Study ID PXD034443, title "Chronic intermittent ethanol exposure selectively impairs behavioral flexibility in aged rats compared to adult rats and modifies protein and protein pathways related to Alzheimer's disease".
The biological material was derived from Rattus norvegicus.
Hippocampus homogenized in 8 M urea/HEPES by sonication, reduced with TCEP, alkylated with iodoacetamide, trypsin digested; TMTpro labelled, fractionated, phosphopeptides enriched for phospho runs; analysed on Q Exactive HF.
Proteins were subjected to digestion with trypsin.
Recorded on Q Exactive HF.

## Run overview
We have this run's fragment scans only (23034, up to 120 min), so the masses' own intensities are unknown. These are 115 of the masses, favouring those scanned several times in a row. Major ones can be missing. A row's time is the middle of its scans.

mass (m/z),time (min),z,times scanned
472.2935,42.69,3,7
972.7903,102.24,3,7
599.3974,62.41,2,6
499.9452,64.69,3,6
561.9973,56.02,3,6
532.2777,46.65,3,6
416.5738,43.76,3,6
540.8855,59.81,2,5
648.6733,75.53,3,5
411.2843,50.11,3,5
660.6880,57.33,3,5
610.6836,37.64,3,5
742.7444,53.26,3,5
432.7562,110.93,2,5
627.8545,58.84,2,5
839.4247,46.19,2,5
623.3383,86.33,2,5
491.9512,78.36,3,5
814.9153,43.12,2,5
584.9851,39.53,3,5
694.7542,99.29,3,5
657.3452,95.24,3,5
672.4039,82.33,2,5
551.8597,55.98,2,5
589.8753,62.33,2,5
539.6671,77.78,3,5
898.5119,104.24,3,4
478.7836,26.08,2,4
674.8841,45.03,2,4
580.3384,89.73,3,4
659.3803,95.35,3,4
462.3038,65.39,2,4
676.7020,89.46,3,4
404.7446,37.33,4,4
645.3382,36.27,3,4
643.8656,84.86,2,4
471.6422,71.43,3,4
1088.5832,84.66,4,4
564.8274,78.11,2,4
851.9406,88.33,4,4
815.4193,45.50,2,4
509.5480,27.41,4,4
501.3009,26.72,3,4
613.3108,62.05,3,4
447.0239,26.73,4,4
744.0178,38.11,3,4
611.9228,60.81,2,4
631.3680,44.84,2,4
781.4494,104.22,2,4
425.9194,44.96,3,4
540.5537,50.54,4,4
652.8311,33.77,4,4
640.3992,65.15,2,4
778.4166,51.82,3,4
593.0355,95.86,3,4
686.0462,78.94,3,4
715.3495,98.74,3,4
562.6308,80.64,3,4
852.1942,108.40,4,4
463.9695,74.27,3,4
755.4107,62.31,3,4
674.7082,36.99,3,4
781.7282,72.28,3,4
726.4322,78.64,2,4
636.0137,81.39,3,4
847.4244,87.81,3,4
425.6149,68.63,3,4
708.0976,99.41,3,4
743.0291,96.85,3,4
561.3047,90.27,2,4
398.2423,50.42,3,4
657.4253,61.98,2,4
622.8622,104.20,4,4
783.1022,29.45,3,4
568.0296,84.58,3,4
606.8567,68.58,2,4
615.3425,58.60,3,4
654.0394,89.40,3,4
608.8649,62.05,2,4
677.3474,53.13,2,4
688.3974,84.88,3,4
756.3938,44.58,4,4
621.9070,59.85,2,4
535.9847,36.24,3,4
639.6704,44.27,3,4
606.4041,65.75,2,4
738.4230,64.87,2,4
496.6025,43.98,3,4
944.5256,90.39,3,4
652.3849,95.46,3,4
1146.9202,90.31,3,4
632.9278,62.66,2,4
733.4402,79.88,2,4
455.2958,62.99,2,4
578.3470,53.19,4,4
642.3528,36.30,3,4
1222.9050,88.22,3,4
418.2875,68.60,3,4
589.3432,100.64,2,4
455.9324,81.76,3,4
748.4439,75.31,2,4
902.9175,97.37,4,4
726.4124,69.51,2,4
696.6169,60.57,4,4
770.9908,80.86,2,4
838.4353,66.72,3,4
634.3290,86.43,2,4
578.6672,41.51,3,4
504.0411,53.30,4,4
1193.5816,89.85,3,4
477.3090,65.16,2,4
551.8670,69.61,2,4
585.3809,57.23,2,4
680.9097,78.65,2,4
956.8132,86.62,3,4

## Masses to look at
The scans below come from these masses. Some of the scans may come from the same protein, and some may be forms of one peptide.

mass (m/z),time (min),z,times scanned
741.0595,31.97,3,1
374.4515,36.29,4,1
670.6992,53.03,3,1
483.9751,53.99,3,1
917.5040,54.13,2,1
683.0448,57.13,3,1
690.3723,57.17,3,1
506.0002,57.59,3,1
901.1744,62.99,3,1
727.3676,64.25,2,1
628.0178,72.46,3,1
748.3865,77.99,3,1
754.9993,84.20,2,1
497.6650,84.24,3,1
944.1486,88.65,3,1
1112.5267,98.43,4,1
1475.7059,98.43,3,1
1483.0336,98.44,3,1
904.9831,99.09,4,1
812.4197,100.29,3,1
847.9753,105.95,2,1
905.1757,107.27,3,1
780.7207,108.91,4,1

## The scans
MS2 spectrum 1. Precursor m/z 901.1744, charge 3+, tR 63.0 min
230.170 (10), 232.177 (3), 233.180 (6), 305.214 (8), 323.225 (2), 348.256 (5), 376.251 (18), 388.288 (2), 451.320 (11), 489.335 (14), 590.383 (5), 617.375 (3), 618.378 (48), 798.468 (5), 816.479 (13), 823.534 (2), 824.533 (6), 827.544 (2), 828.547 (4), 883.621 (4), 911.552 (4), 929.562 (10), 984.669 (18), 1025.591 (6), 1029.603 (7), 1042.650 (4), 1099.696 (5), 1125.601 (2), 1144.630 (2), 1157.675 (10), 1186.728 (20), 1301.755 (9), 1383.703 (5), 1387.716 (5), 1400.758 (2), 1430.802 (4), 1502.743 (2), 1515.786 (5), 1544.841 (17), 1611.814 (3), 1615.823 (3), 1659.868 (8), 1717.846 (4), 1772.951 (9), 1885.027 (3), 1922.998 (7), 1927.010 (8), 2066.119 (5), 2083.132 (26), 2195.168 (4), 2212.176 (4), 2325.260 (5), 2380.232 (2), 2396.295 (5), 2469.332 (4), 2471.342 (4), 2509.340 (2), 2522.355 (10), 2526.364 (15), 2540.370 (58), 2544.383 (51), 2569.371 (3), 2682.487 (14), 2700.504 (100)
Leading candidate: (tmtpro)-ALEPTILDNEDSDTK(tmtpro)K(tmtpro) [99%]
Source protein: Excitatory amino acid transporter 3 (Slc1a1, P51907)
Assignments: 305.214 [whole tag]; 348.256 [a1]; 376.251 [b1]; 451.320 [y1]; 489.335 [b2]; 590.383 [a3]; 618.378 [b3]; 798.468 [b5-H2O]; 816.479 [b5]; 883.621 [y2]; 911.552 [b6-H2O]; 929.562 [b6]; 984.669 [y3]; 1042.650 [b7]; 1099.696 [y4]; 1157.675 [b8]; 1186.728 [y5]; 1301.755 [y6]; 1400.758 [b10]; 1430.802 [y7]; 1515.786 [b11]; 1544.841 [y8]; 1659.868 [y9]; 1717.846 [b13]; 1772.951 [y10]; 2066.119 [y13-H2O]; 2195.168 [y14-H2O]

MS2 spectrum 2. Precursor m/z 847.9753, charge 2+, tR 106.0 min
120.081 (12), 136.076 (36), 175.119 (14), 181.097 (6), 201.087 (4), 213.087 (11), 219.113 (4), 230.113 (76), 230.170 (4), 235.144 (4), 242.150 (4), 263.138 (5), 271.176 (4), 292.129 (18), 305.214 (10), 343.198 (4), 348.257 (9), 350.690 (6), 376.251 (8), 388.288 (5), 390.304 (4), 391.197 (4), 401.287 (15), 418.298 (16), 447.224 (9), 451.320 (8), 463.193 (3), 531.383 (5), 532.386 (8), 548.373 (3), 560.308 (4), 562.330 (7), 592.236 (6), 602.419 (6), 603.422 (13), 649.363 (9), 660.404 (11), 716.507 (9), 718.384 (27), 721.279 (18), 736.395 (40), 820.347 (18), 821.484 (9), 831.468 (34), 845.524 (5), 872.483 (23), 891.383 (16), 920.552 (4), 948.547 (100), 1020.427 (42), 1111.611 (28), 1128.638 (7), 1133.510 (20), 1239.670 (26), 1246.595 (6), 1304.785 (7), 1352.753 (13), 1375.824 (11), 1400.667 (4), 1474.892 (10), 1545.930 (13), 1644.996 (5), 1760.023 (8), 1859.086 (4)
Leading candidate: (tmtpro)-AWSSIVYQLIPN [99%]
Source protein: Ras-related GTP-binding protein A (Rraga, Q63486) (or a close relative)
Assignments: 136.076 [Y immonium]; 213.087 [y2-NH3]; 230.113 [y2]; 235.144 [VY-CO internal]; 242.150 [QL internal]; 263.138 [VY internal]; 292.129 [YQ internal]; 305.214 [whole tag]; 343.198 [y3]; 348.257 [a1]; 376.251 [b1]; 391.197 [VYQ internal]; 562.330 [b2]; 649.363 [b3]; 718.384 [b4-H2O]; 736.395 [b4]; 831.468 [b5-H2O]; 920.552 [a6]; 948.547 [b6]; 1111.611 [b7]; 1239.670 [b8]; 1352.753 [b9]

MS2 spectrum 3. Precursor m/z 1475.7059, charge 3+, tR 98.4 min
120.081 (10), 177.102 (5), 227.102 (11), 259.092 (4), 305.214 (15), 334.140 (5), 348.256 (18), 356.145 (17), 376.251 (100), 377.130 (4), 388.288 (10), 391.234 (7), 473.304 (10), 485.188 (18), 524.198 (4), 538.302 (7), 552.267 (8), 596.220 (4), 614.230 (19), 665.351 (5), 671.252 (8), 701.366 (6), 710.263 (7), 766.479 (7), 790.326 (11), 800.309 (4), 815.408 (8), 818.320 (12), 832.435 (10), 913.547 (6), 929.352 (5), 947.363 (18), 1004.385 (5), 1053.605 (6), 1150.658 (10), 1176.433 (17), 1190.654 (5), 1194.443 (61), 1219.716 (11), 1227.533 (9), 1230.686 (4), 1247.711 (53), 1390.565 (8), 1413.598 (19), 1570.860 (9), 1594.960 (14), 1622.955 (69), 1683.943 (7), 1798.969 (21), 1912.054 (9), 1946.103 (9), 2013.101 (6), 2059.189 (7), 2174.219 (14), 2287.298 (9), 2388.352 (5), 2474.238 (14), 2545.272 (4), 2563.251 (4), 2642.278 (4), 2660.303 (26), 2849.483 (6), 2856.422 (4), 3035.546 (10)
Leading candidate: (tmtpro)-APPPVFYNK(tmtpro)PPEIDITC(cam)WDADPVPEEEEGFEGGD [99%]
Source protein: Drebrin (Dbn1, Q07266)
Assignments: 120.081 [F immonium]; 227.102 [PE internal]; 259.092 [EE internal]; 305.214 [whole tag]; 334.140 [EGF internal]; 348.256 [a1]; 356.145 [PEE internal]; 376.251 [b1]; 377.130 [y4]; 391.234 [PPPV internal]; 473.304 [b2]; 485.188 [PEEE internal]; 524.198 [y5]; 538.302 [PPPVF internal]; 552.267 [PPEID internal]; 614.230 [PEEEE internal]; 665.351 [PPEIDI internal]; 671.252 [PEEEEG internal]; 701.366 [PPPVFY internal]; 710.263 [y7]; 766.479 [b5]; 913.547 [b6]; 1053.605 [PVFYNK(tmtpro) internal]; 1176.433 [y11-H2O]; 1190.654 [b8]; 1194.443 [y11]; 1390.565 [y13]; 1594.960 [a9]; 1622.955 [b9]; 1946.103 [b12]; 2059.189 [b13]; 2174.219 [b14]; 2287.298 [b15]; 2388.352 [b16]; 2849.483 [b19]; 3035.546 [b21]

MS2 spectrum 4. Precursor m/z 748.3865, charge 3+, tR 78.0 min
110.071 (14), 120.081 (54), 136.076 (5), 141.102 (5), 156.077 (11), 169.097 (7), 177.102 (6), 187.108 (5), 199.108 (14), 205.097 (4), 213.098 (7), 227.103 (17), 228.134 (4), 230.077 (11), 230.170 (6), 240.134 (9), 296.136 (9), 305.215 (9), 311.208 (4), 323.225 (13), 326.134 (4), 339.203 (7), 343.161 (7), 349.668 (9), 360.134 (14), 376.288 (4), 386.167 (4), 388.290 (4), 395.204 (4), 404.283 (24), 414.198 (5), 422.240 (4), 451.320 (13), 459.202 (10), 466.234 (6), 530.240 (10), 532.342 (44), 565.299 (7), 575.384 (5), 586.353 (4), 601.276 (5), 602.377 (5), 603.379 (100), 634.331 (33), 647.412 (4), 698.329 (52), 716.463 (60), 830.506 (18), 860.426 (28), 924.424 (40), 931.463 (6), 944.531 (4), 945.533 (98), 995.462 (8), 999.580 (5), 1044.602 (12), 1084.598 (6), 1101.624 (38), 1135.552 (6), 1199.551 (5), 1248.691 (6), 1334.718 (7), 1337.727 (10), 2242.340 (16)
Leading candidate: (tmtpro)-VQALNDVGFAPEPAAVM(ox)GH [99%]
Source protein: Neuronal cell adhesion molecule (Nrcam, P97686)
Assignments: 110.071 [H immonium]; 120.081 [F immonium]; 141.102 [AP-CO internal]; 156.077 [y1]; 169.097 [AP internal]; 177.102 [GF-CO internal]; 199.108 [PE-CO internal]; 205.097 [GF internal]; 213.098 [y2]; 227.103 [PE internal]; 228.134 [LN internal]; 230.077 [ND internal]; 240.134 [PAA internal]; 296.136 [y3-CH4SO]; 305.215 [whole tag]; 339.203 [PAAV internal]; 343.161 [LND internal]; 349.668 [y7²⁺]; 360.134 [y3]; 376.288 [a1]; 386.167 [NDVG internal]; 395.204 [y4-CH4SO]; 404.283 [b1]; 414.198 [ALND internal]; 459.202 [y4]; 530.240 [y5]; 532.342 [b2]; 565.299 [PEPAAV internal]; 575.384 [a3]; 586.353 [b3-NH3]; 601.276 [y6]; 603.379 [b3]; 634.331 [y7-CH4SO]; 698.329 [y7]; 716.463 [b4]; 830.506 [b5]; 860.426 [y9-CH4SO]; 924.424 [y9]; 931.463 [y10-CH4SO]; 945.533 [b6]; 995.462 [y10]; 1044.602 [b7]; 1084.598 [b8-NH3]; 1101.624 [b8]; 1135.552 [y12-CH4SO]; 1199.551 [y12]; 1248.691 [b9]

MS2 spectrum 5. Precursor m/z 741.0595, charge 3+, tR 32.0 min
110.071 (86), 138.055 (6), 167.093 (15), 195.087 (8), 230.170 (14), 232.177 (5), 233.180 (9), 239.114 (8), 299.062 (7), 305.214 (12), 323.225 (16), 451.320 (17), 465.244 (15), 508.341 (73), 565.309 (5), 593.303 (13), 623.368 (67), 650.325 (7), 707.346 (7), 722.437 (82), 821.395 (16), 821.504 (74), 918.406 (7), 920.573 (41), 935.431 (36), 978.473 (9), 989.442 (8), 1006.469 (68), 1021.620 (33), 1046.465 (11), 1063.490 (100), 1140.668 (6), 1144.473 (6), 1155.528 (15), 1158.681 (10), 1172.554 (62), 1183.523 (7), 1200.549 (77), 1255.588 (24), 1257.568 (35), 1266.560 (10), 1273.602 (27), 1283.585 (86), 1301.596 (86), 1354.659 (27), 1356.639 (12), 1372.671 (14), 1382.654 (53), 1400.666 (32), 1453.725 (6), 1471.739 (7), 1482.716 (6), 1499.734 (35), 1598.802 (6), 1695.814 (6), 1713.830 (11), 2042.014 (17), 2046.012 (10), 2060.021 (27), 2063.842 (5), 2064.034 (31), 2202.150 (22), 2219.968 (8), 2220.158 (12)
Leading candidate: (tmtpro)-C(cam)QGGNNAGHTVVVDGK(tmtpro) [99%]
Source protein: Adenylosuccinate synthetase (Adss1, A0A8I6G9X7)
Assignments: 110.071 [H immonium]; 167.093 [GH-CO internal]; 195.087 [GH internal]; 239.114 [HT internal]; 305.214 [whole tag]; 451.320 [y1]; 465.244 [b1]; 508.341 [y2]; 565.309 [a2]; 593.303 [b2]; 623.368 [y3]; 650.325 [b3]; 707.346 [b4]; 722.437 [y4]; 821.395 [b5]; 821.504 [y5]; 918.406 [b6-NH3]; 920.573 [y6]; 935.431 [b6]; 978.473 [a7]; 989.442 [b7-NH3]; 1006.469 [b7]; 1021.620 [y7]; 1046.465 [b8-NH3]; 1063.490 [b8]; 1140.668 [y8-H2O]; 1158.681 [y8]; 1172.554 [a9]; 1183.523 [b9-NH3]; 1200.549 [b9]; 1273.602 [a10]; 1283.585 [b10-H2O]; 1301.596 [b10]; 1372.671 [a11]; 1382.654 [b11-H2O]; 1400.666 [b11]; 1471.739 [a12]; 1482.716 [b12-NH3]; 1499.734 [b12]; 1598.802 [b13]; 1695.814 [b14-H2O]; 1713.830 [b14]

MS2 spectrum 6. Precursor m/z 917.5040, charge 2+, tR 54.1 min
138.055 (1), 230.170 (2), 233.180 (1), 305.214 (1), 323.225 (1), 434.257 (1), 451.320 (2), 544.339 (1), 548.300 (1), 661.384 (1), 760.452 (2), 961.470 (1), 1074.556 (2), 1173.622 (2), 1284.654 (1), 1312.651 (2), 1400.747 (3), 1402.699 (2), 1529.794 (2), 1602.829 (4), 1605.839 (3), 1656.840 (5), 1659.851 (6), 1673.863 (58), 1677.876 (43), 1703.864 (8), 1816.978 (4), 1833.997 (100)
Leading candidate: (tmtpro)-ENIVIQC(cam)EAK(tmtpro) with a sodium ion in place of a proton (+21.982 Da) (unlocalised) [40%]
Source protein: Neuronal cell adhesion molecule (Nrcam, P97686), if the peptide is right
Assignments: 305.214 [whole tag]; 434.257 [b1]; 451.320 [y1]; 548.300 [b2]; 661.384 [b3]; 760.452 [b4]; 961.470 [y5]; 1074.556 [y6]; 1173.622 [y7]; 1284.654 [a8]; 1312.651 [b8]; 1400.747 [y9]; 1833.997 [precursor]

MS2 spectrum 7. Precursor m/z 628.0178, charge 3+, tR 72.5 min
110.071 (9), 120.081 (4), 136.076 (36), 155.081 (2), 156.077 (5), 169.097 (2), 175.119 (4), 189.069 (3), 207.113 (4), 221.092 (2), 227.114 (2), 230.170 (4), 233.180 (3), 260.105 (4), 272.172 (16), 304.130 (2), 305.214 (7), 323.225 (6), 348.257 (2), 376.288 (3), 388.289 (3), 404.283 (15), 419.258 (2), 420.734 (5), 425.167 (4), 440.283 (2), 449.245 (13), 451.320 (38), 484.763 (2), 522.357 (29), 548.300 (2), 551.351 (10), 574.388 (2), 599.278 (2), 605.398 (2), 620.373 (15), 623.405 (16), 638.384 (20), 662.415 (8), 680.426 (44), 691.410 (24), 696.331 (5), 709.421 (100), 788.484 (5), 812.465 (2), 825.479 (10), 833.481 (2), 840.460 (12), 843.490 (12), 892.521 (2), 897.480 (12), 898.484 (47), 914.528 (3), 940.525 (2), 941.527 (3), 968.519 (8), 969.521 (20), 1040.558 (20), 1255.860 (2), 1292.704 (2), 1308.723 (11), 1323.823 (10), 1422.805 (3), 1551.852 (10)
Leading candidate: (tmtpro)-VFSAMGAAYGTAK(tmtpro) [99%]
Source protein: V-type proton ATPase 16 kDa proteolipid subunit c (Atp6v0c, P63081)
Assignments: 120.081 [F immonium]; 136.076 [Y immonium]; 189.069 [MG internal]; 221.092 [YG internal]; 260.105 [AMG internal]; 305.214 [whole tag]; 376.288 [a1]; 404.283 [b1]; 451.320 [y1]; 522.357 [y2]; 551.351 [b2]; 605.398 [y3-H2O]; 620.373 [b3-H2O]; 623.405 [y3]; 638.384 [b3]; 662.415 [y4-H2O]; 680.426 [y4]; 691.410 [b4-H2O]; 709.421 [b4]; 812.465 [a5]; 825.479 [y5-H2O]; 840.460 [b5]; 843.490 [y5]; 897.480 [b6]; 914.528 [y6]; 940.525 [a7]; 941.527 [precursor²⁺]; 968.519 [b7]

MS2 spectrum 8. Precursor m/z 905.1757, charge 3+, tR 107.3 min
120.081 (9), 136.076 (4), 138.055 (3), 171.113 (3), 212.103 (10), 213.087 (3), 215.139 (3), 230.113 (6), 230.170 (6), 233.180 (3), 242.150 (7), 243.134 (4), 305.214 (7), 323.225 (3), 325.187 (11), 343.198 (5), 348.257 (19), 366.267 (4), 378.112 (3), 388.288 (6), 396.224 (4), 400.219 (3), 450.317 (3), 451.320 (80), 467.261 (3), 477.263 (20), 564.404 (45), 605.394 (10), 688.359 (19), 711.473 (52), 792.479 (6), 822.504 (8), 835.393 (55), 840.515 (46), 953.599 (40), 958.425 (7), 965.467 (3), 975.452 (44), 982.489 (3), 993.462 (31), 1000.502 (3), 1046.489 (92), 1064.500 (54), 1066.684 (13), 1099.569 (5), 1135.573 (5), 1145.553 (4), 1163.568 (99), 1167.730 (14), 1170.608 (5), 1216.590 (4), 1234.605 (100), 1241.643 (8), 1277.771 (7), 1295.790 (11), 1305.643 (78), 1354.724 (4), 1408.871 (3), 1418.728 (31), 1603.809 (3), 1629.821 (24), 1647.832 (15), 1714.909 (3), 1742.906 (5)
Leading candidate: (tmtpro)-GDPNM(ox)ASAVAAIQTLLEFLK(tmtpro) [99%]
Source protein: Translation initiation factor eIF2B subunit alpha (Eif2b1, Q64270)
Assignments: 120.081 [F immonium]; 171.113 [AV internal]; 212.103 [PN internal]; 213.087 [DP internal]; 215.139 [TL internal]; 230.113 [QT internal]; 242.150 [IQ internal]; 243.134 [LE internal]; 305.214 [whole tag]; 325.187 [IQT-H2O internal]; 343.198 [IQT internal]; 451.320 [y1]; 477.263 [b2]; 564.404 [y2]; 688.359 [b4]; 711.473 [y3]; 822.504 [y4-H2O]; 835.393 [b5]; 840.515 [y4]; 953.599 [y5]; 965.467 [a7]; 975.452 [b7-H2O]; 993.462 [b7]; 1000.502 [b8-CH4SO]; 1046.489 [b8-H2O]; 1064.500 [b8]; 1066.684 [y6]; 1099.569 [b9-CH4SO]; 1135.573 [a9]; 1145.553 [b9-H2O]; 1163.568 [b9]; 1167.730 [y7]; 1170.608 [b10-CH4SO]; 1216.590 [b10-H2O]; 1234.605 [b10]; 1241.643 [b11-CH4SO]; 1277.771 [y8-H2O]; 1295.790 [y8]; 1305.643 [b11]; 1354.724 [b12-CH4SO]; 1408.871 [y9]; 1418.728 [b12]; 1629.821 [b14-H2O]; 1647.832 [b14]; 1742.906 [b15-H2O]

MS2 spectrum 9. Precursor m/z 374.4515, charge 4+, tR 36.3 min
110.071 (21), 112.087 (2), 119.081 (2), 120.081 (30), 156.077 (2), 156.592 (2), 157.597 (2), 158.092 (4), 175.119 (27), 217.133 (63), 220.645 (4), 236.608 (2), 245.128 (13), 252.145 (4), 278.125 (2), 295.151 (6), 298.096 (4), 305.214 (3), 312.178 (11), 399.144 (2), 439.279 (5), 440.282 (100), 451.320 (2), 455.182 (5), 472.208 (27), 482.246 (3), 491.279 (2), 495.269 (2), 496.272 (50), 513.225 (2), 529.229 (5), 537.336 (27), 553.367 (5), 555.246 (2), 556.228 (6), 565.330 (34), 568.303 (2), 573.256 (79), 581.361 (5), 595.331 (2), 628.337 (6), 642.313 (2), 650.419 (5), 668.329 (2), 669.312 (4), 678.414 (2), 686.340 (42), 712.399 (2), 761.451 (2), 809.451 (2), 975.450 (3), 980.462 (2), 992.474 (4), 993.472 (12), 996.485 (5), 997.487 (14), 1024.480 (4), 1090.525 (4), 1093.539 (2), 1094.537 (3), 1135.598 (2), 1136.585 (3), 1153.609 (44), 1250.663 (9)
Leading candidate: (tmtpro)-PFPYITC(cam)HR [99%]
Source protein: Drebrin (Dbn1, Q07266)
Assignments: 110.071 [H immonium]; 112.087 [R-NH3 immonium]; 120.081 [F immonium]; 156.592 [y2²⁺]; 158.092 [y1-NH3]; 175.119 [y1]; 236.608 [y3²⁺]; 278.125 [y4-H2O²⁺]; 295.151 [y2-NH3]; 305.214 [whole tag]; 312.178 [y2]; 399.144 [TC(cam)H internal]; 455.182 [y3-NH3]; 472.208 [y3]; 555.246 [y4-H2O]; 556.228 [y4-NH3]; 573.256 [y4]; 668.329 [y5-H2O]; 669.312 [y5-NH3]; 686.340 [y5]; 809.451 [b4]

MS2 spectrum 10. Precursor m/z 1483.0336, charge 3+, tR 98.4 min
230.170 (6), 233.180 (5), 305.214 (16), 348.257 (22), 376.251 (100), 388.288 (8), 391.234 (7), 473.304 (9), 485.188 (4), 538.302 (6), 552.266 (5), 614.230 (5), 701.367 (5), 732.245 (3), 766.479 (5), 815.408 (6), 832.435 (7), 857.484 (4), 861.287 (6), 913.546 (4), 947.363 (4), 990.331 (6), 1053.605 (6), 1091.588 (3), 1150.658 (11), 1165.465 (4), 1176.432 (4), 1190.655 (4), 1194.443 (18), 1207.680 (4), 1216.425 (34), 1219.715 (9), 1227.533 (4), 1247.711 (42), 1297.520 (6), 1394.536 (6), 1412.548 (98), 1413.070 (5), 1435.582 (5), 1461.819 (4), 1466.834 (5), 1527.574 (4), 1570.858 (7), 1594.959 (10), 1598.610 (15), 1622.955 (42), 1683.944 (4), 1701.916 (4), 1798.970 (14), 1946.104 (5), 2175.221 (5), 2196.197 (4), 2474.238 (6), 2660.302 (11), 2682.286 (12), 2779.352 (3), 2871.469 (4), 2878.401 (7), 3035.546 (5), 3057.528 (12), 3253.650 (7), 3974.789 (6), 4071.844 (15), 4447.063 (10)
Leading candidate: (tmtpro)-APPPVFYNK(tmtpro)PPEIDITC(cam)WDADPVPEEEEGFEGGD, carrying a sodium ion in place of a proton (+21.982 Da) at an undetermined site [40%]
Source protein: Drebrin (Dbn1, Q07266), if the peptide is right
Assignments: 305.214 [whole tag]; 348.257 [a1]; 376.251 [b1]; 391.234 [PPPV internal]; 473.304 [b2]; 485.188 [PEEE internal]; 538.302 [PPPVF internal]; 552.266 [PPEID internal]; 614.230 [PEEEE internal]; 701.367 [PPPVFY internal]; 732.245 [y7]; 766.479 [b5]; 857.484 [FYNK(tmtpro) internal]; 861.287 [y8]; 913.546 [b6]; 990.331 [y9]; 1053.605 [PVFYNK(tmtpro) internal]; 1190.655 [b8]; 1216.425 [y11]; 1394.536 [y13-H2O]; 1412.548 [y13]; 1527.574 [y14]; 1594.959 [a9]; 1598.610 [y15]; 1622.955 [b9]; 1946.104 [b12]; 3035.546 [b21]; 3974.789 [y32]; 4071.844 [y33]; 4447.063 [precursor]

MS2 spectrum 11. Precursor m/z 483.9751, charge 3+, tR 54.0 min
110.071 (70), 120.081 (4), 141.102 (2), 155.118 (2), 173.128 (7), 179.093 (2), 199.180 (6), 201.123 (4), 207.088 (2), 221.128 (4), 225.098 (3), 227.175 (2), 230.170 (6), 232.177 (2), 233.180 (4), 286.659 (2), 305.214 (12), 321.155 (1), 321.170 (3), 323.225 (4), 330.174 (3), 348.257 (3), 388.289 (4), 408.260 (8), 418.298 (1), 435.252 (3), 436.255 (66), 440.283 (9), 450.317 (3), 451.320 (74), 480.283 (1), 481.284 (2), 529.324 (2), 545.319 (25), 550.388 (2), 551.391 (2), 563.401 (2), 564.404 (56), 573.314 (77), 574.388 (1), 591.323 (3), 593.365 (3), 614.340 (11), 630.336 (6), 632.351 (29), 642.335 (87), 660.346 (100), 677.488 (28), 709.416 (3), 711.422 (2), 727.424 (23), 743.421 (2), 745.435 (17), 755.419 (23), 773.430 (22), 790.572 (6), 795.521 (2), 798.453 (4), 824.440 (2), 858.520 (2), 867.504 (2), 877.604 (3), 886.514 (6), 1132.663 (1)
Leading candidate: (tmtpro)-MHSLLIK(tmtpro) [99%]
Source protein: Coatomer subunit alpha (Copa, G3V6T1)
Assignments: 110.071 [H immonium]; 173.128 [SL-CO internal]; 199.180 [LL-CO internal]; 201.123 [SL internal]; 207.088 [HS-H2O internal]; 225.098 [HS internal]; 227.175 [LL internal]; 305.214 [whole tag]; 408.260 [a1]; 436.255 [b1]; 451.320 [y1]; 545.319 [a2]; 564.404 [y2]; 573.314 [b2]; 632.351 [a3]; 642.335 [b3-H2O]; 660.346 [b3]; 677.488 [y3]; 745.435 [a4]; 755.419 [b4-H2O]; 773.430 [b4]; 790.572 [y4]; 858.520 [a5]; 877.604 [y5]; 886.514 [b5]

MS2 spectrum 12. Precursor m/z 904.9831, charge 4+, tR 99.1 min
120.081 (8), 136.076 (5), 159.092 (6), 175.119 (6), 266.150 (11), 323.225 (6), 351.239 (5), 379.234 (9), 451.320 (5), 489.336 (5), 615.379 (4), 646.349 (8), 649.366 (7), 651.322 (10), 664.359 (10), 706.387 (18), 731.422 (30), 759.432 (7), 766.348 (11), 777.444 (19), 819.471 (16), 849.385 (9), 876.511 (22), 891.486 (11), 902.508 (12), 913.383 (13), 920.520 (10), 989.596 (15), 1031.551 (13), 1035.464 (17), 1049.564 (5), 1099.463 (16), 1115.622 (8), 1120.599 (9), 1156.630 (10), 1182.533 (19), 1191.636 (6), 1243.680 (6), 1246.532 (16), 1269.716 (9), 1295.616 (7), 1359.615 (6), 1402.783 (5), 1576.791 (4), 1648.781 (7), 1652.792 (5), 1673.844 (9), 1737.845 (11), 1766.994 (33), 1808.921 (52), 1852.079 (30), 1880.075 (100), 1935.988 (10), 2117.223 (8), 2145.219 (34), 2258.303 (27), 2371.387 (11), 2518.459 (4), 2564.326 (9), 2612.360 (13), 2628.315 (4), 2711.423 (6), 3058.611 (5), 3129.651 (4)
Leading candidate: (tmtpro)-SGQSLVLPC(cam)RPPIGLPPAIIFWM(ox)DNSFQR [99%]
Source protein: Neuronal cell adhesion molecule (Nrcam, P97686)
Assignments: 120.081 [F immonium]; 159.092 [W immonium]; 175.119 [y1]; 266.150 [PPA internal]; 379.234 [LPPA internal]; 646.349 [b4-H2O]; 651.322 [y5]; 664.359 [b4]; 759.432 [b5-H2O]; 766.348 [y6]; 777.444 [b5]; 849.385 [y7-CH4SO]; 876.511 [b6]; 913.383 [y7]; 989.596 [b7]; 1035.464 [y8-CH4SO]; 1099.463 [y8]; 1182.533 [y9-CH4SO]; 1246.532 [y9]; 1295.616 [y10-CH4SO]; 1359.615 [y10]; 1402.783 [b10]; 1576.791 [y13-CH4SO]; 1673.844 [y14-CH4SO]; 1737.845 [y14]; 1766.994 [b14]; 1852.079 [a15]; 1880.075 [b15]; 2117.223 [a18]; 2145.219 [b18]; 2258.303 [b19]; 2371.387 [b20]; 2518.459 [b21]; 2564.326 [y22-CH4SO]; 2628.315 [y22]

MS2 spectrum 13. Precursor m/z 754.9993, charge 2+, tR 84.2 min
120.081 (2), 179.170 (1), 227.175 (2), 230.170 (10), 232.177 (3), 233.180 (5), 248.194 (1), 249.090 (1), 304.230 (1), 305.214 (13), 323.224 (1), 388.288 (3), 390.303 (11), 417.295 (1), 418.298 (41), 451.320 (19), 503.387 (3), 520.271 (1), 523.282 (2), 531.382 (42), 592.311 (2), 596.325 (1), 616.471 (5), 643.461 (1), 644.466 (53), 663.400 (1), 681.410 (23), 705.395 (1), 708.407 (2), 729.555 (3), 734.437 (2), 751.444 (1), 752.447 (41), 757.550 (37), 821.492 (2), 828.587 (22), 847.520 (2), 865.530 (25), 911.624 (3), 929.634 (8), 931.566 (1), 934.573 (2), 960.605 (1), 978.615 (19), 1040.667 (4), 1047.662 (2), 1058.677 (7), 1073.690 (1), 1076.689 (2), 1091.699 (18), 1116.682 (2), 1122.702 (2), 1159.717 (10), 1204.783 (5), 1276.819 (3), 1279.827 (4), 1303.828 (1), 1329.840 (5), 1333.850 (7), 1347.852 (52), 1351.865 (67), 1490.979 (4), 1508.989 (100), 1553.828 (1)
Leading candidate: (tmtpro)-LLLIATEK(tmtpro) [99%]
Source protein: Anillin, actin binding protein (Anln, A0A8I6AE50)
Assignments: 227.175 [LL internal]; 305.214 [whole tag]; 390.303 [a1]; 418.298 [b1]; 451.320 [y1]; 503.387 [a2]; 531.382 [b2]; 616.471 [a3]; 644.466 [b3]; 663.400 [y3-H2O]; 681.410 [y3]; 729.555 [a4]; 734.437 [y4-H2O]; 752.447 [y4]; 757.550 [b4]; 828.587 [b5]; 847.520 [y5-H2O]; 865.530 [y5]; 911.624 [b6-H2O]; 929.634 [b6]; 960.605 [y6-H2O]; 978.615 [y6]; 1040.667 [b7-H2O]; 1058.677 [b7]; 1073.690 [y7-H2O]; 1091.699 [y7]; 1508.989 [precursor]

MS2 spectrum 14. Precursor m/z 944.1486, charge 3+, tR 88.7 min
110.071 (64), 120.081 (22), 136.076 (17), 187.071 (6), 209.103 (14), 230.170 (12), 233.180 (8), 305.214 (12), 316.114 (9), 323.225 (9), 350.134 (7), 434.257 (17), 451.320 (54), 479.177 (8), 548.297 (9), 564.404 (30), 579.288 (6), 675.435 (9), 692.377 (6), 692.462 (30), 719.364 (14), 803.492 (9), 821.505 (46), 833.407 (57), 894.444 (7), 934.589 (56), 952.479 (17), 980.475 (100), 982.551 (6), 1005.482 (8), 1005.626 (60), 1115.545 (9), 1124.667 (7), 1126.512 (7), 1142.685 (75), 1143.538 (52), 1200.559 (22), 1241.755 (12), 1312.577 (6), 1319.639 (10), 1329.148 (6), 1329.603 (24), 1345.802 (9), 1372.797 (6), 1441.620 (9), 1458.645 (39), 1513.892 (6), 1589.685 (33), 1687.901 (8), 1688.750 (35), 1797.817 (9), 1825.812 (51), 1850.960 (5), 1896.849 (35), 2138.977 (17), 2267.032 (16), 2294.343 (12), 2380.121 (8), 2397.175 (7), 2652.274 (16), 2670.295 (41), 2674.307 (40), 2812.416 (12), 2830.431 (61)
Leading candidate: (tmtpro)-EGGGNNFYGEEMVHALEQLK(tmtpro) [99%]
Source protein: Glutathione synthetase (Gss, P46413)
Assignments: 110.071 [H immonium]; 120.081 [F immonium]; 136.076 [Y immonium]; 187.071 [GE internal]; 209.103 [HA internal]; 305.214 [whole tag]; 316.114 [GEE internal]; 350.134 [YGE internal]; 434.257 [b1]; 451.320 [y1]; 479.177 [YGEE internal]; 548.297 [b3]; 564.404 [y2]; 675.435 [y3-NH3]; 692.462 [y3]; 719.364 [b5]; 803.492 [y4-H2O]; 821.505 [y4]; 833.407 [b6]; 934.589 [y5]; 952.479 [a7]; 980.475 [b7]; 1005.626 [y6]; 1115.545 [a8]; 1124.667 [y7-H2O]; 1126.512 [b8-NH3]; 1142.685 [y7]; 1143.538 [b8]; 1200.559 [b9]; 1241.755 [y8]; 1312.577 [b10-NH3]; 1329.603 [b10]; 1372.797 [y9]; 1441.620 [b11-NH3]; 1458.645 [b11]; 1589.685 [b12]; 1687.901 [y12]; 1688.750 [b13]; 1797.817 [a14]; 1825.812 [b14]; 1850.960 [y13]; 1896.849 [b15]; 2138.977 [b17]; 2267.032 [b18]; 2380.121 [b19]; 2397.175 [y19]; 2830.431 [precursor]

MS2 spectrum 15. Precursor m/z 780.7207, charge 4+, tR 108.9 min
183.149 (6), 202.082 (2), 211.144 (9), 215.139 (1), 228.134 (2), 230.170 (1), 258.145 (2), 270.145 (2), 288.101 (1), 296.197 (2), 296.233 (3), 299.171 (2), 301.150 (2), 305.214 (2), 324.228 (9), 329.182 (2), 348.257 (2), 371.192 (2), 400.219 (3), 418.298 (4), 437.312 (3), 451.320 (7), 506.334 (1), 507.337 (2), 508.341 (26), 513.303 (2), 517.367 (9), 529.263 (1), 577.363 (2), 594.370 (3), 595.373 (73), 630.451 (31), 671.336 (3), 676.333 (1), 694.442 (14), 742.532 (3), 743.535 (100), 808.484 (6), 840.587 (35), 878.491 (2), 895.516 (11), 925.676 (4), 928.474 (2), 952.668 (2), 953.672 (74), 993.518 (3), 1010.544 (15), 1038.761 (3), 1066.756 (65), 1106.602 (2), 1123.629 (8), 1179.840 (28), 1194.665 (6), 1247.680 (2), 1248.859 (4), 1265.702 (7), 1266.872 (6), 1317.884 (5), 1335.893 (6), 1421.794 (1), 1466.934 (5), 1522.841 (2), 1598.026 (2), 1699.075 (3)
Leading candidate: (tmtpro)-LVILPLIISSMITGVAALDSNVSGK(tmtpro) [99%]
Source protein: Excitatory amino acid transporter 3 (Slc1a1, P51907)
Assignments: 183.149 [LP-CO internal]; 202.082 [SN internal]; 211.144 [LP internal]; 215.139 [IT internal]; 228.134 [GVA internal]; 258.145 [TGV internal]; 299.171 [GVAA internal]; 301.150 [SNV internal]; 305.214 [whole tag]; 324.228 [ILP internal]; 329.182 [TGVA internal]; 371.192 [AALD internal]; 418.298 [b1]; 437.312 [ILPL internal]; 451.320 [y1]; 508.341 [y2]; 517.367 [b2]; 577.363 [y3-H2O]; 595.373 [y3]; 630.451 [b3]; 694.442 [y4]; 743.535 [b4]; 808.484 [y5]; 840.587 [b5]; 878.491 [y6-NH3]; 895.516 [y6]; 925.676 [a6]; 953.672 [b6]; 993.518 [y7-NH3]; 1010.544 [y7]; 1038.761 [a7]; 1066.756 [b7]; 1106.602 [y8-NH3]; 1123.629 [y8]; 1179.840 [b8]; 1194.665 [y9]; 1247.680 [y10-H2O]; 1248.859 [b9-H2O]; 1265.702 [y10]; 1266.872 [b9]; 1335.893 [b10-H2O]; 1421.794 [y12]; 1466.934 [b11-H2O]; 1522.841 [y13]; 1598.026 [b12]; 1699.075 [b13]

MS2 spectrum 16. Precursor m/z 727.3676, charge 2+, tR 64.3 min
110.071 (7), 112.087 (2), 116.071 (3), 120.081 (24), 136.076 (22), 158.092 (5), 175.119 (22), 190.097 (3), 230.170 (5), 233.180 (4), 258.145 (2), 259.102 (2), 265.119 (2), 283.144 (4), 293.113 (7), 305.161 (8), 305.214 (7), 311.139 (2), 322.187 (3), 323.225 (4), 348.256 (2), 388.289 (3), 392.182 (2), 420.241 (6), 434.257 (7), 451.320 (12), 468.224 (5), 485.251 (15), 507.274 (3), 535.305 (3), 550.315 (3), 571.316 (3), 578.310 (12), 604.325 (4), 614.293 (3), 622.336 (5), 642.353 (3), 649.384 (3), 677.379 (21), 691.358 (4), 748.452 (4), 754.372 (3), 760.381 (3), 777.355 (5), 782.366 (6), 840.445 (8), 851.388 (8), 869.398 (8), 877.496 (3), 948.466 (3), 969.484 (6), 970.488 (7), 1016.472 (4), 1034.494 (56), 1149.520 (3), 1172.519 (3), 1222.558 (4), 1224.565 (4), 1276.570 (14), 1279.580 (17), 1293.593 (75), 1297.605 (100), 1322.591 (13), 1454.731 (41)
Leading candidate: (tmtpro)-DSAVYEYFR [99%]
Source protein: Glutamate receptor ionotropic, delta-1 (Grid1, Q62640)
Assignments: 112.087 [R-NH3 immonium]; 120.081 [F immonium]; 136.076 [Y immonium]; 158.092 [y1-NH3]; 175.119 [y1]; 258.145 [SAV internal]; 305.161 [y2-NH3]; 305.214 [whole tag]; 322.187 [y2]; 392.182 [VYE internal]; 420.241 [b1]; 468.224 [y3-NH3]; 485.251 [y3]; 507.274 [b2]; 550.315 [a3]; 578.310 [b3]; 614.293 [y4]; 649.384 [a4]; 677.379 [b4]; 777.355 [y5]; 840.445 [b5]; 969.484 [b6]; 1034.494 [y8]

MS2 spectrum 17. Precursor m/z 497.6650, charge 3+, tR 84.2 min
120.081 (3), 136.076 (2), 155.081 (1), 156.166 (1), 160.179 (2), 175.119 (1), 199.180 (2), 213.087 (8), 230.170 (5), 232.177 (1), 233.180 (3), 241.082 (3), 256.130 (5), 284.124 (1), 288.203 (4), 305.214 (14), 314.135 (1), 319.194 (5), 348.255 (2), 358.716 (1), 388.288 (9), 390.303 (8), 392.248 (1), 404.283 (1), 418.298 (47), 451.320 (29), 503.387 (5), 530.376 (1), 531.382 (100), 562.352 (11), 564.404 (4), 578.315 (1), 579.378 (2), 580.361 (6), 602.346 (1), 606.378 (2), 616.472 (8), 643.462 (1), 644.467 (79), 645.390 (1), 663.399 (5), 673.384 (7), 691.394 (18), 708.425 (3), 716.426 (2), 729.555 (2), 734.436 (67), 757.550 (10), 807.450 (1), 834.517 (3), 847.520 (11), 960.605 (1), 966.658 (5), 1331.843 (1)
Against scan 13, the neutral mass is about 18.01 Da lighter. Recurring here: that scan's b1, b2, b3, b4 and y1. Shifted by that mass: scan 13's y3 to 663.399, y4 to 734.436, y5 to 847.520, y6 to 960.605.
Leading candidate: (tmtpro)-LLLIAT(-h2o)EK(tmtpro) [90%]
Source protein: Anillin, actin binding protein (Anln, A0A8I6AE50)
Assignments: 155.081 [AT(-h2o) internal]; 213.087 [T(-h2o)E internal]; 284.124 [AT(-h2o)E internal]; 305.214 [whole tag]; 358.716 [y4-H2O²⁺]; 390.303 [a1]; 418.298 [b1]; 451.320 [y1]; 503.387 [a2]; 531.382 [b2]; 562.352 [y2-H2O]; 580.361 [y2]; 616.472 [a3]; 644.467 [b3]; 645.390 [y3-H2O]; 663.399 [y3]; 716.426 [y4-H2O]; 729.555 [a4]; 734.436 [y4]; 757.550 [b4]; 847.520 [y5]; 960.605 [y6]

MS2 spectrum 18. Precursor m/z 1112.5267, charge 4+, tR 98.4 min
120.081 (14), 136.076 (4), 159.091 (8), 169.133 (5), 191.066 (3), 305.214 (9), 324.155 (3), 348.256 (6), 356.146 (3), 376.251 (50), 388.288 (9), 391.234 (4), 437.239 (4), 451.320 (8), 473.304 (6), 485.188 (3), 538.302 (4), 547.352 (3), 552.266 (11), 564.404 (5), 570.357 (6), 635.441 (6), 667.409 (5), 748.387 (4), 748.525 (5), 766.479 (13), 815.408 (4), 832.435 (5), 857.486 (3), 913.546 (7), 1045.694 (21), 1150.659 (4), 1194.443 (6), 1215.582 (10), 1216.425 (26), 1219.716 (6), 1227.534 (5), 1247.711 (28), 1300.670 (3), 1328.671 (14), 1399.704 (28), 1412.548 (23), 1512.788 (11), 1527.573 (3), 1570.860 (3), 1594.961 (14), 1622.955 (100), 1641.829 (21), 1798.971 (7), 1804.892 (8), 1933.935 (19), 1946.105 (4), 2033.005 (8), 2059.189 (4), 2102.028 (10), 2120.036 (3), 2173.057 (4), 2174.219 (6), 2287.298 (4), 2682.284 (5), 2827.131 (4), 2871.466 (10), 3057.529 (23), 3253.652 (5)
Leading candidate: no reliable match

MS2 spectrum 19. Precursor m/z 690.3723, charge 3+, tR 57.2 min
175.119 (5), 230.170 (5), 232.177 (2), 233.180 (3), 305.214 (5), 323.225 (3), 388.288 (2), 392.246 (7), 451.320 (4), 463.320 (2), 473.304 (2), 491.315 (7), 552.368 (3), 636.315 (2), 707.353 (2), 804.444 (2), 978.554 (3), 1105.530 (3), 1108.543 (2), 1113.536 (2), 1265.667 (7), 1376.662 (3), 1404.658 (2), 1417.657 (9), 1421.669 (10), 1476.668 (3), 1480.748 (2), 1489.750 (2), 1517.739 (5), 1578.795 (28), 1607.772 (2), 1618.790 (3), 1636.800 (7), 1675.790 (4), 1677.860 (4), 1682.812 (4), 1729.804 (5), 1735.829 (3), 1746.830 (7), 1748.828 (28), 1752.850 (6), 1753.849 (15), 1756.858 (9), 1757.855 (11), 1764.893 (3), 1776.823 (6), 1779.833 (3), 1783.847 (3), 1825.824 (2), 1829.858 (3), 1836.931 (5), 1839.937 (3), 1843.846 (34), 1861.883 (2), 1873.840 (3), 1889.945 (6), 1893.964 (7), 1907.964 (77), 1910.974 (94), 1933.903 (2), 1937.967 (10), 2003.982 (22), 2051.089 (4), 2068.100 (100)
Leading candidate: (tmtpro)-SVPSEASEQYLTK(tmtpro) + a sodium ion in place of a proton (+21.982 Da) (site open) [40%]
Source protein: Neuronal cell adhesion molecule (Nrcam, P97686), if the peptide is right
Assignments: 305.214 [whole tag]; 392.246 [b1]; 451.320 [y1]; 463.320 [a2]; 473.304 [b2-H2O]; 491.315 [b2]; 552.368 [y2]; 804.444 [b5]; 1113.536 [b8]; 1265.667 [y8]; 1376.662 [a10]; 1404.658 [b10]; 1489.750 [a11]; 1517.739 [b11]; 1578.795 [y11]; 1618.790 [b12]; 1677.860 [y12]

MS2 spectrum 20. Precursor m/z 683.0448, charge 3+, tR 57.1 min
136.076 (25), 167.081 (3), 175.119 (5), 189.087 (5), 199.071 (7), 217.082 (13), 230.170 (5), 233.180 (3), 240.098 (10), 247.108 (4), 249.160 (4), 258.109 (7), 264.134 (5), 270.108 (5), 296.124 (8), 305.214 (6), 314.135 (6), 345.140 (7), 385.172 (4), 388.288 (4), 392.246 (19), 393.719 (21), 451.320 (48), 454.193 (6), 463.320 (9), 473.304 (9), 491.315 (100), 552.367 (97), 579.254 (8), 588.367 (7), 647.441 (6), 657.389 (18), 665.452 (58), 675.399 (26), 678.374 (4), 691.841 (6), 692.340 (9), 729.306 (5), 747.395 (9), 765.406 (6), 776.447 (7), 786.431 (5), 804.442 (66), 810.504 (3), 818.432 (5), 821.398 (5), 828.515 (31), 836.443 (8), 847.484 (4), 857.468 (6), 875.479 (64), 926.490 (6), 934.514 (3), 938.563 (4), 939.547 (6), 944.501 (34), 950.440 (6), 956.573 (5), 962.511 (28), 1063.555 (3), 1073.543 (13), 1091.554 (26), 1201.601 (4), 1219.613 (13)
Leading candidate: (tmtpro)-SVPSEASEQYLTK(tmtpro) [99%]
Source protein: Neuronal cell adhesion molecule (Nrcam, P97686)
Assignments: 136.076 [Y immonium]; 189.087 [SE-CO internal]; 199.071 [SE-H2O internal]; 217.082 [SE internal]; 240.098 [EQ-H2O internal]; 258.109 [EQ internal]; 296.124 [PSE-H2O internal]; 305.214 [whole tag]; 314.135 [PSE internal]; 345.140 [SEQ internal]; 385.172 [PSEA internal]; 392.246 [b1]; 451.320 [y1]; 463.320 [a2]; 473.304 [b2-H2O]; 491.315 [b2]; 552.367 [y2]; 588.367 [b3]; 647.441 [y3-H2O]; 657.389 [b4-H2O]; 665.452 [y3]; 675.399 [b4]; 776.447 [a5]; 786.431 [b5-H2O]; 804.442 [b5]; 810.504 [y4-H2O]; 828.515 [y4]; 847.484 [a6]; 857.468 [b6-H2O]; 875.479 [b6]; 934.514 [a7]; 938.563 [y5-H2O]; 939.547 [y5-NH3]; 944.501 [b7-H2O]; 956.573 [y5]; 962.511 [b7]; 1063.555 [a8]; 1073.543 [b8-H2O]; 1091.554 [b8]; 1201.601 [b9-H2O]; 1219.613 [b9]

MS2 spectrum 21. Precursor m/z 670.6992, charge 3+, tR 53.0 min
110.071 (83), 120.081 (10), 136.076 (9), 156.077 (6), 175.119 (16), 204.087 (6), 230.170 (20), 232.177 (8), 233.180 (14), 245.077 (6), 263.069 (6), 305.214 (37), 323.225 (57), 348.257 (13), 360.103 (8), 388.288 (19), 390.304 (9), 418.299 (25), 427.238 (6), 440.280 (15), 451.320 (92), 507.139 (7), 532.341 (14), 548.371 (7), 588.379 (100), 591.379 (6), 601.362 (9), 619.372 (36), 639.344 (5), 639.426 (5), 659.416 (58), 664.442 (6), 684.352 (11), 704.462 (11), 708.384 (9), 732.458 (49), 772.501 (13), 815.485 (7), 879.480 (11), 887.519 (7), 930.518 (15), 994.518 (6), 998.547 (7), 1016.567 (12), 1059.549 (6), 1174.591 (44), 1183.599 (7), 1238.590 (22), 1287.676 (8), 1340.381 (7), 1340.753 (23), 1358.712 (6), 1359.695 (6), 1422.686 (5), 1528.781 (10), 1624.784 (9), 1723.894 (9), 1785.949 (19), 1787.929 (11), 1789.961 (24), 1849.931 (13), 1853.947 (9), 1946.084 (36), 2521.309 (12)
Leading candidate: (tmtpro)-INSLM(ox)DEDIAHK(tmtpro) [99%]
Source protein: Glutamate receptor ionotropic, delta-1 (Grid1, Q62640)
Assignments: 110.071 [H immonium]; 245.077 [DE internal]; 263.069 [M(ox)D internal]; 305.214 [whole tag]; 360.103 [DED internal]; 390.304 [a1]; 418.299 [b1]; 451.320 [y1]; 507.139 [M(ox)DED internal]; 532.341 [b2]; 588.379 [y2]; 591.379 [a3]; 601.362 [b3-H2O]; 619.372 [b3]; 659.416 [y3]; 704.462 [a4]; 732.458 [b4]; 772.501 [y4]; 887.519 [y5]; 930.518 [b6-CH4SO]; 994.518 [b6]; 1016.567 [y6]; 1174.591 [b8-CH4SO]; 1238.590 [b8]; 1287.676 [b9-CH4SO]; 1358.712 [b10-CH4SO]

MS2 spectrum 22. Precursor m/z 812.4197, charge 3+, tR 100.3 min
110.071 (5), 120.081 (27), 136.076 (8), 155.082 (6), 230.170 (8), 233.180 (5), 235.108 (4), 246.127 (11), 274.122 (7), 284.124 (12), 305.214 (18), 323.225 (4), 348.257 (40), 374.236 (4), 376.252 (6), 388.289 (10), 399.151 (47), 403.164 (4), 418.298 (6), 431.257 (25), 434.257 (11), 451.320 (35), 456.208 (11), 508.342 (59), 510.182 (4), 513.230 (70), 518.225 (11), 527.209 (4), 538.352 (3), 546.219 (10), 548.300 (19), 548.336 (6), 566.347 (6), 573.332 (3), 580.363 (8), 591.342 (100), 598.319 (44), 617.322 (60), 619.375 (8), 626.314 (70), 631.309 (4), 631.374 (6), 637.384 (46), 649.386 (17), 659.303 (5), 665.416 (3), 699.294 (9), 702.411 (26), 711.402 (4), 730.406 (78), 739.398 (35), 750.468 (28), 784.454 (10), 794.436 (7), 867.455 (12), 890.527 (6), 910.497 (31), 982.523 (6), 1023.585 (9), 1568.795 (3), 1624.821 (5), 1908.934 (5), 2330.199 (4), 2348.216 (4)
Leading candidate: (tmtpro)-C(triox)GIIQPGEDFLC(cam)LEGK(tmtpro) [90%]
Source protein: Plasma membrane calcium-transporting ATPase 3 (Atp2b3, Q64568)
Assignments: 120.081 [F immonium]; 155.082 [PG internal]; 246.127 [LC(cam)-CO internal]; 274.122 [LC(cam) internal]; 284.124 [PGE internal]; 305.214 [whole tag]; 399.151 [PGED internal]; 403.164 [C(cam)LE internal]; 451.320 [y1]; 456.208 [b1]; 508.342 [y2]; 513.230 [b2]; 546.219 [PGEDF internal]; 598.319 [a3]; 619.375 [y3-H2O]; 626.314 [b3]; 637.384 [y3]; 659.303 [PGEDFL internal]; 711.402 [a4]; 739.398 [b4]; 750.468 [y4]; 867.455 [b5]; 910.497 [y5]; 1023.585 [y6]; 1568.795 [y11]

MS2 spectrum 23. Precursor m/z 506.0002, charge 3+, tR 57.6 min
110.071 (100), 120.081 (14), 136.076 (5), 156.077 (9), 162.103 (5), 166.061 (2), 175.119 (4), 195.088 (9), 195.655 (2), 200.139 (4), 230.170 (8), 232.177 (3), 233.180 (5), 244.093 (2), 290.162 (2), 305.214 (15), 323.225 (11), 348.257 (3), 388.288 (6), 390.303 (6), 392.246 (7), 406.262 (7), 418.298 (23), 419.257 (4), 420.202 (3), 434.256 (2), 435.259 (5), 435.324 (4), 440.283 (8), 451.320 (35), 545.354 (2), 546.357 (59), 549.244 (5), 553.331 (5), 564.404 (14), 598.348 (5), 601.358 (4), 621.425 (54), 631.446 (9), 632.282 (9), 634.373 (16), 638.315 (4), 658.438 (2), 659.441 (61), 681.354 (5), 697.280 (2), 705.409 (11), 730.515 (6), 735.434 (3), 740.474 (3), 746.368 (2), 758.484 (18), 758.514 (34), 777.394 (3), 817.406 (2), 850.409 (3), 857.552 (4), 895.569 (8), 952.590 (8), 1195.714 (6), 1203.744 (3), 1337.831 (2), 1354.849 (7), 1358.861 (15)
Leading candidate: (tmtpro)-IQLVHGLK(tmtpro) [99%]
Source protein: Synaptotagmin-17 (Syt17, Q62807)
Assignments: 110.071 [H immonium]; 195.088 [HG internal]; 305.214 [whole tag]; 390.303 [a1]; 418.298 [b1]; 451.320 [y1]; 546.357 [b2]; 564.404 [y2]; 621.425 [y3]; 631.446 [a3]; 659.441 [b3]; 730.515 [a4]; 740.474 [y4-H2O]; 758.484 [y4]; 758.514 [b4]; 857.552 [y5]; 895.569 [b5]; 952.590 [b6]

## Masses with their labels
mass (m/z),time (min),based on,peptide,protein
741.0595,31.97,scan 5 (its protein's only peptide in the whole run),(tmtpro)-C(cam)QGGNNAGHTVVVDGK(tmtpro),Adss1 (rests on one peptide)
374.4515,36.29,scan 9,(tmtpro)-PFPYITC(cam)HR,Dbn1
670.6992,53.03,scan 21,(tmtpro)-INSLM(ox)DEDIAHK(tmtpro),Grid1
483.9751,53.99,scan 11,(tmtpro)-MHSLLIK(tmtpro),Copa
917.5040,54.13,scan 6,(tmtpro)-ENIVIQC(cam)EAK(tmtpro) with a sodium ion in place of a proton (+21.982 Da); the site is not settled (only a guess),"Nrcam, if the peptide is right"
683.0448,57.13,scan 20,(tmtpro)-SVPSEASEQYLTK(tmtpro),Nrcam
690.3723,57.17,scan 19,"(tmtpro)-SVPSEASEQYLTK(tmtpro) and a sodium ion in place of a proton (+21.982 Da), position not fixed by the fragments (only a guess)","Nrcam, if the peptide is right"
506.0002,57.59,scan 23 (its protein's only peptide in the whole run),(tmtpro)-IQLVHGLK(tmtpro),Syt17 (rests on one peptide)
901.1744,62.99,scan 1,(tmtpro)-ALEPTILDNEDSDTK(tmtpro)K(tmtpro),Slc1a1
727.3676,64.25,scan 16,(tmtpro)-DSAVYEYFR,Grid1
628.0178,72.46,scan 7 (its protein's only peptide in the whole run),(tmtpro)-VFSAMGAAYGTAK(tmtpro),Atp6v0c (rests on one peptide)
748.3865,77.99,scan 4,(tmtpro)-VQALNDVGFAPEPAAVM(ox)GH,Nrcam
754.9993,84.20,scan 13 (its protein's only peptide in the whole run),(tmtpro)-LLLIATEK(tmtpro),Anln (rests on one peptide)
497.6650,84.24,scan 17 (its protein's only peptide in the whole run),(tmtpro)-LLLIAT(-h2o)EK(tmtpro),Anln (rests on one peptide)
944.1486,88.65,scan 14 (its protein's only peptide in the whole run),(tmtpro)-EGGGNNFYGEEMVHALEQLK(tmtpro),Gss (rests on one peptide)
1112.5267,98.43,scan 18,unlabelled,-
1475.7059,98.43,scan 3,(tmtpro)-APPPVFYNK(tmtpro)PPEIDITC(cam)WDADPVPEEEEGFEGGD,Dbn1
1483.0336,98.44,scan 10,"(tmtpro)-APPPVFYNK(tmtpro)PPEIDITC(cam)WDADPVPEEEEGFEGGD plus a sodium ion in place of a proton (+21.982 Da), site not determined (only a guess)","Dbn1, if the peptide is right"
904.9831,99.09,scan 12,(tmtpro)-SGQSLVLPC(cam)RPPIGLPPAIIFWM(ox)DNSFQR,Nrcam
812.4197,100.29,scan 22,(tmtpro)-C(triox)GIIQPGEDFLC(cam)LEGK(tmtpro),Atp2b3
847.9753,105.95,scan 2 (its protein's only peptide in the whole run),(tmtpro)-AWSSIVYQLIPN,Rraga (or a close relative) (rests on one peptide)
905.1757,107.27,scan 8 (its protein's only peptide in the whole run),(tmtpro)-GDPNM(ox)ASAVAAIQTLLEFLK(tmtpro),Eif2b1 (rests on one peptide)
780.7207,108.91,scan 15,(tmtpro)-LVILPLIISSMITGVAALDSNVSGK(tmtpro),Slc1a1

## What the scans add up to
- Scans 1 and 15: 2 peptides of Excitatory amino acid transporter 3 (Slc1a1, P51907). These scans cover residues 65-89 and 485-500 of its 523 residues.
- Scans 3 and 9: 2 peptides of Drebrin (Dbn1, Q07266). These scans cover residues 347-355 and 674-707 of its 707 residues. Scan 10 may belong here too.
- Scans 4, 12 and 20: 3 peptides of Neuronal cell adhesion molecule (Nrcam, P97686). These scans cover residues 159-187, 730-742 and 821-839 of its 1214 residues. Scans 6 and 19 may belong here too.
- Scans 16 and 21: 2 peptides of Glutamate receptor ionotropic, delta-1 (Grid1, Q62640). These scans cover residues 684-692 and 880-891 of its 1009 residues.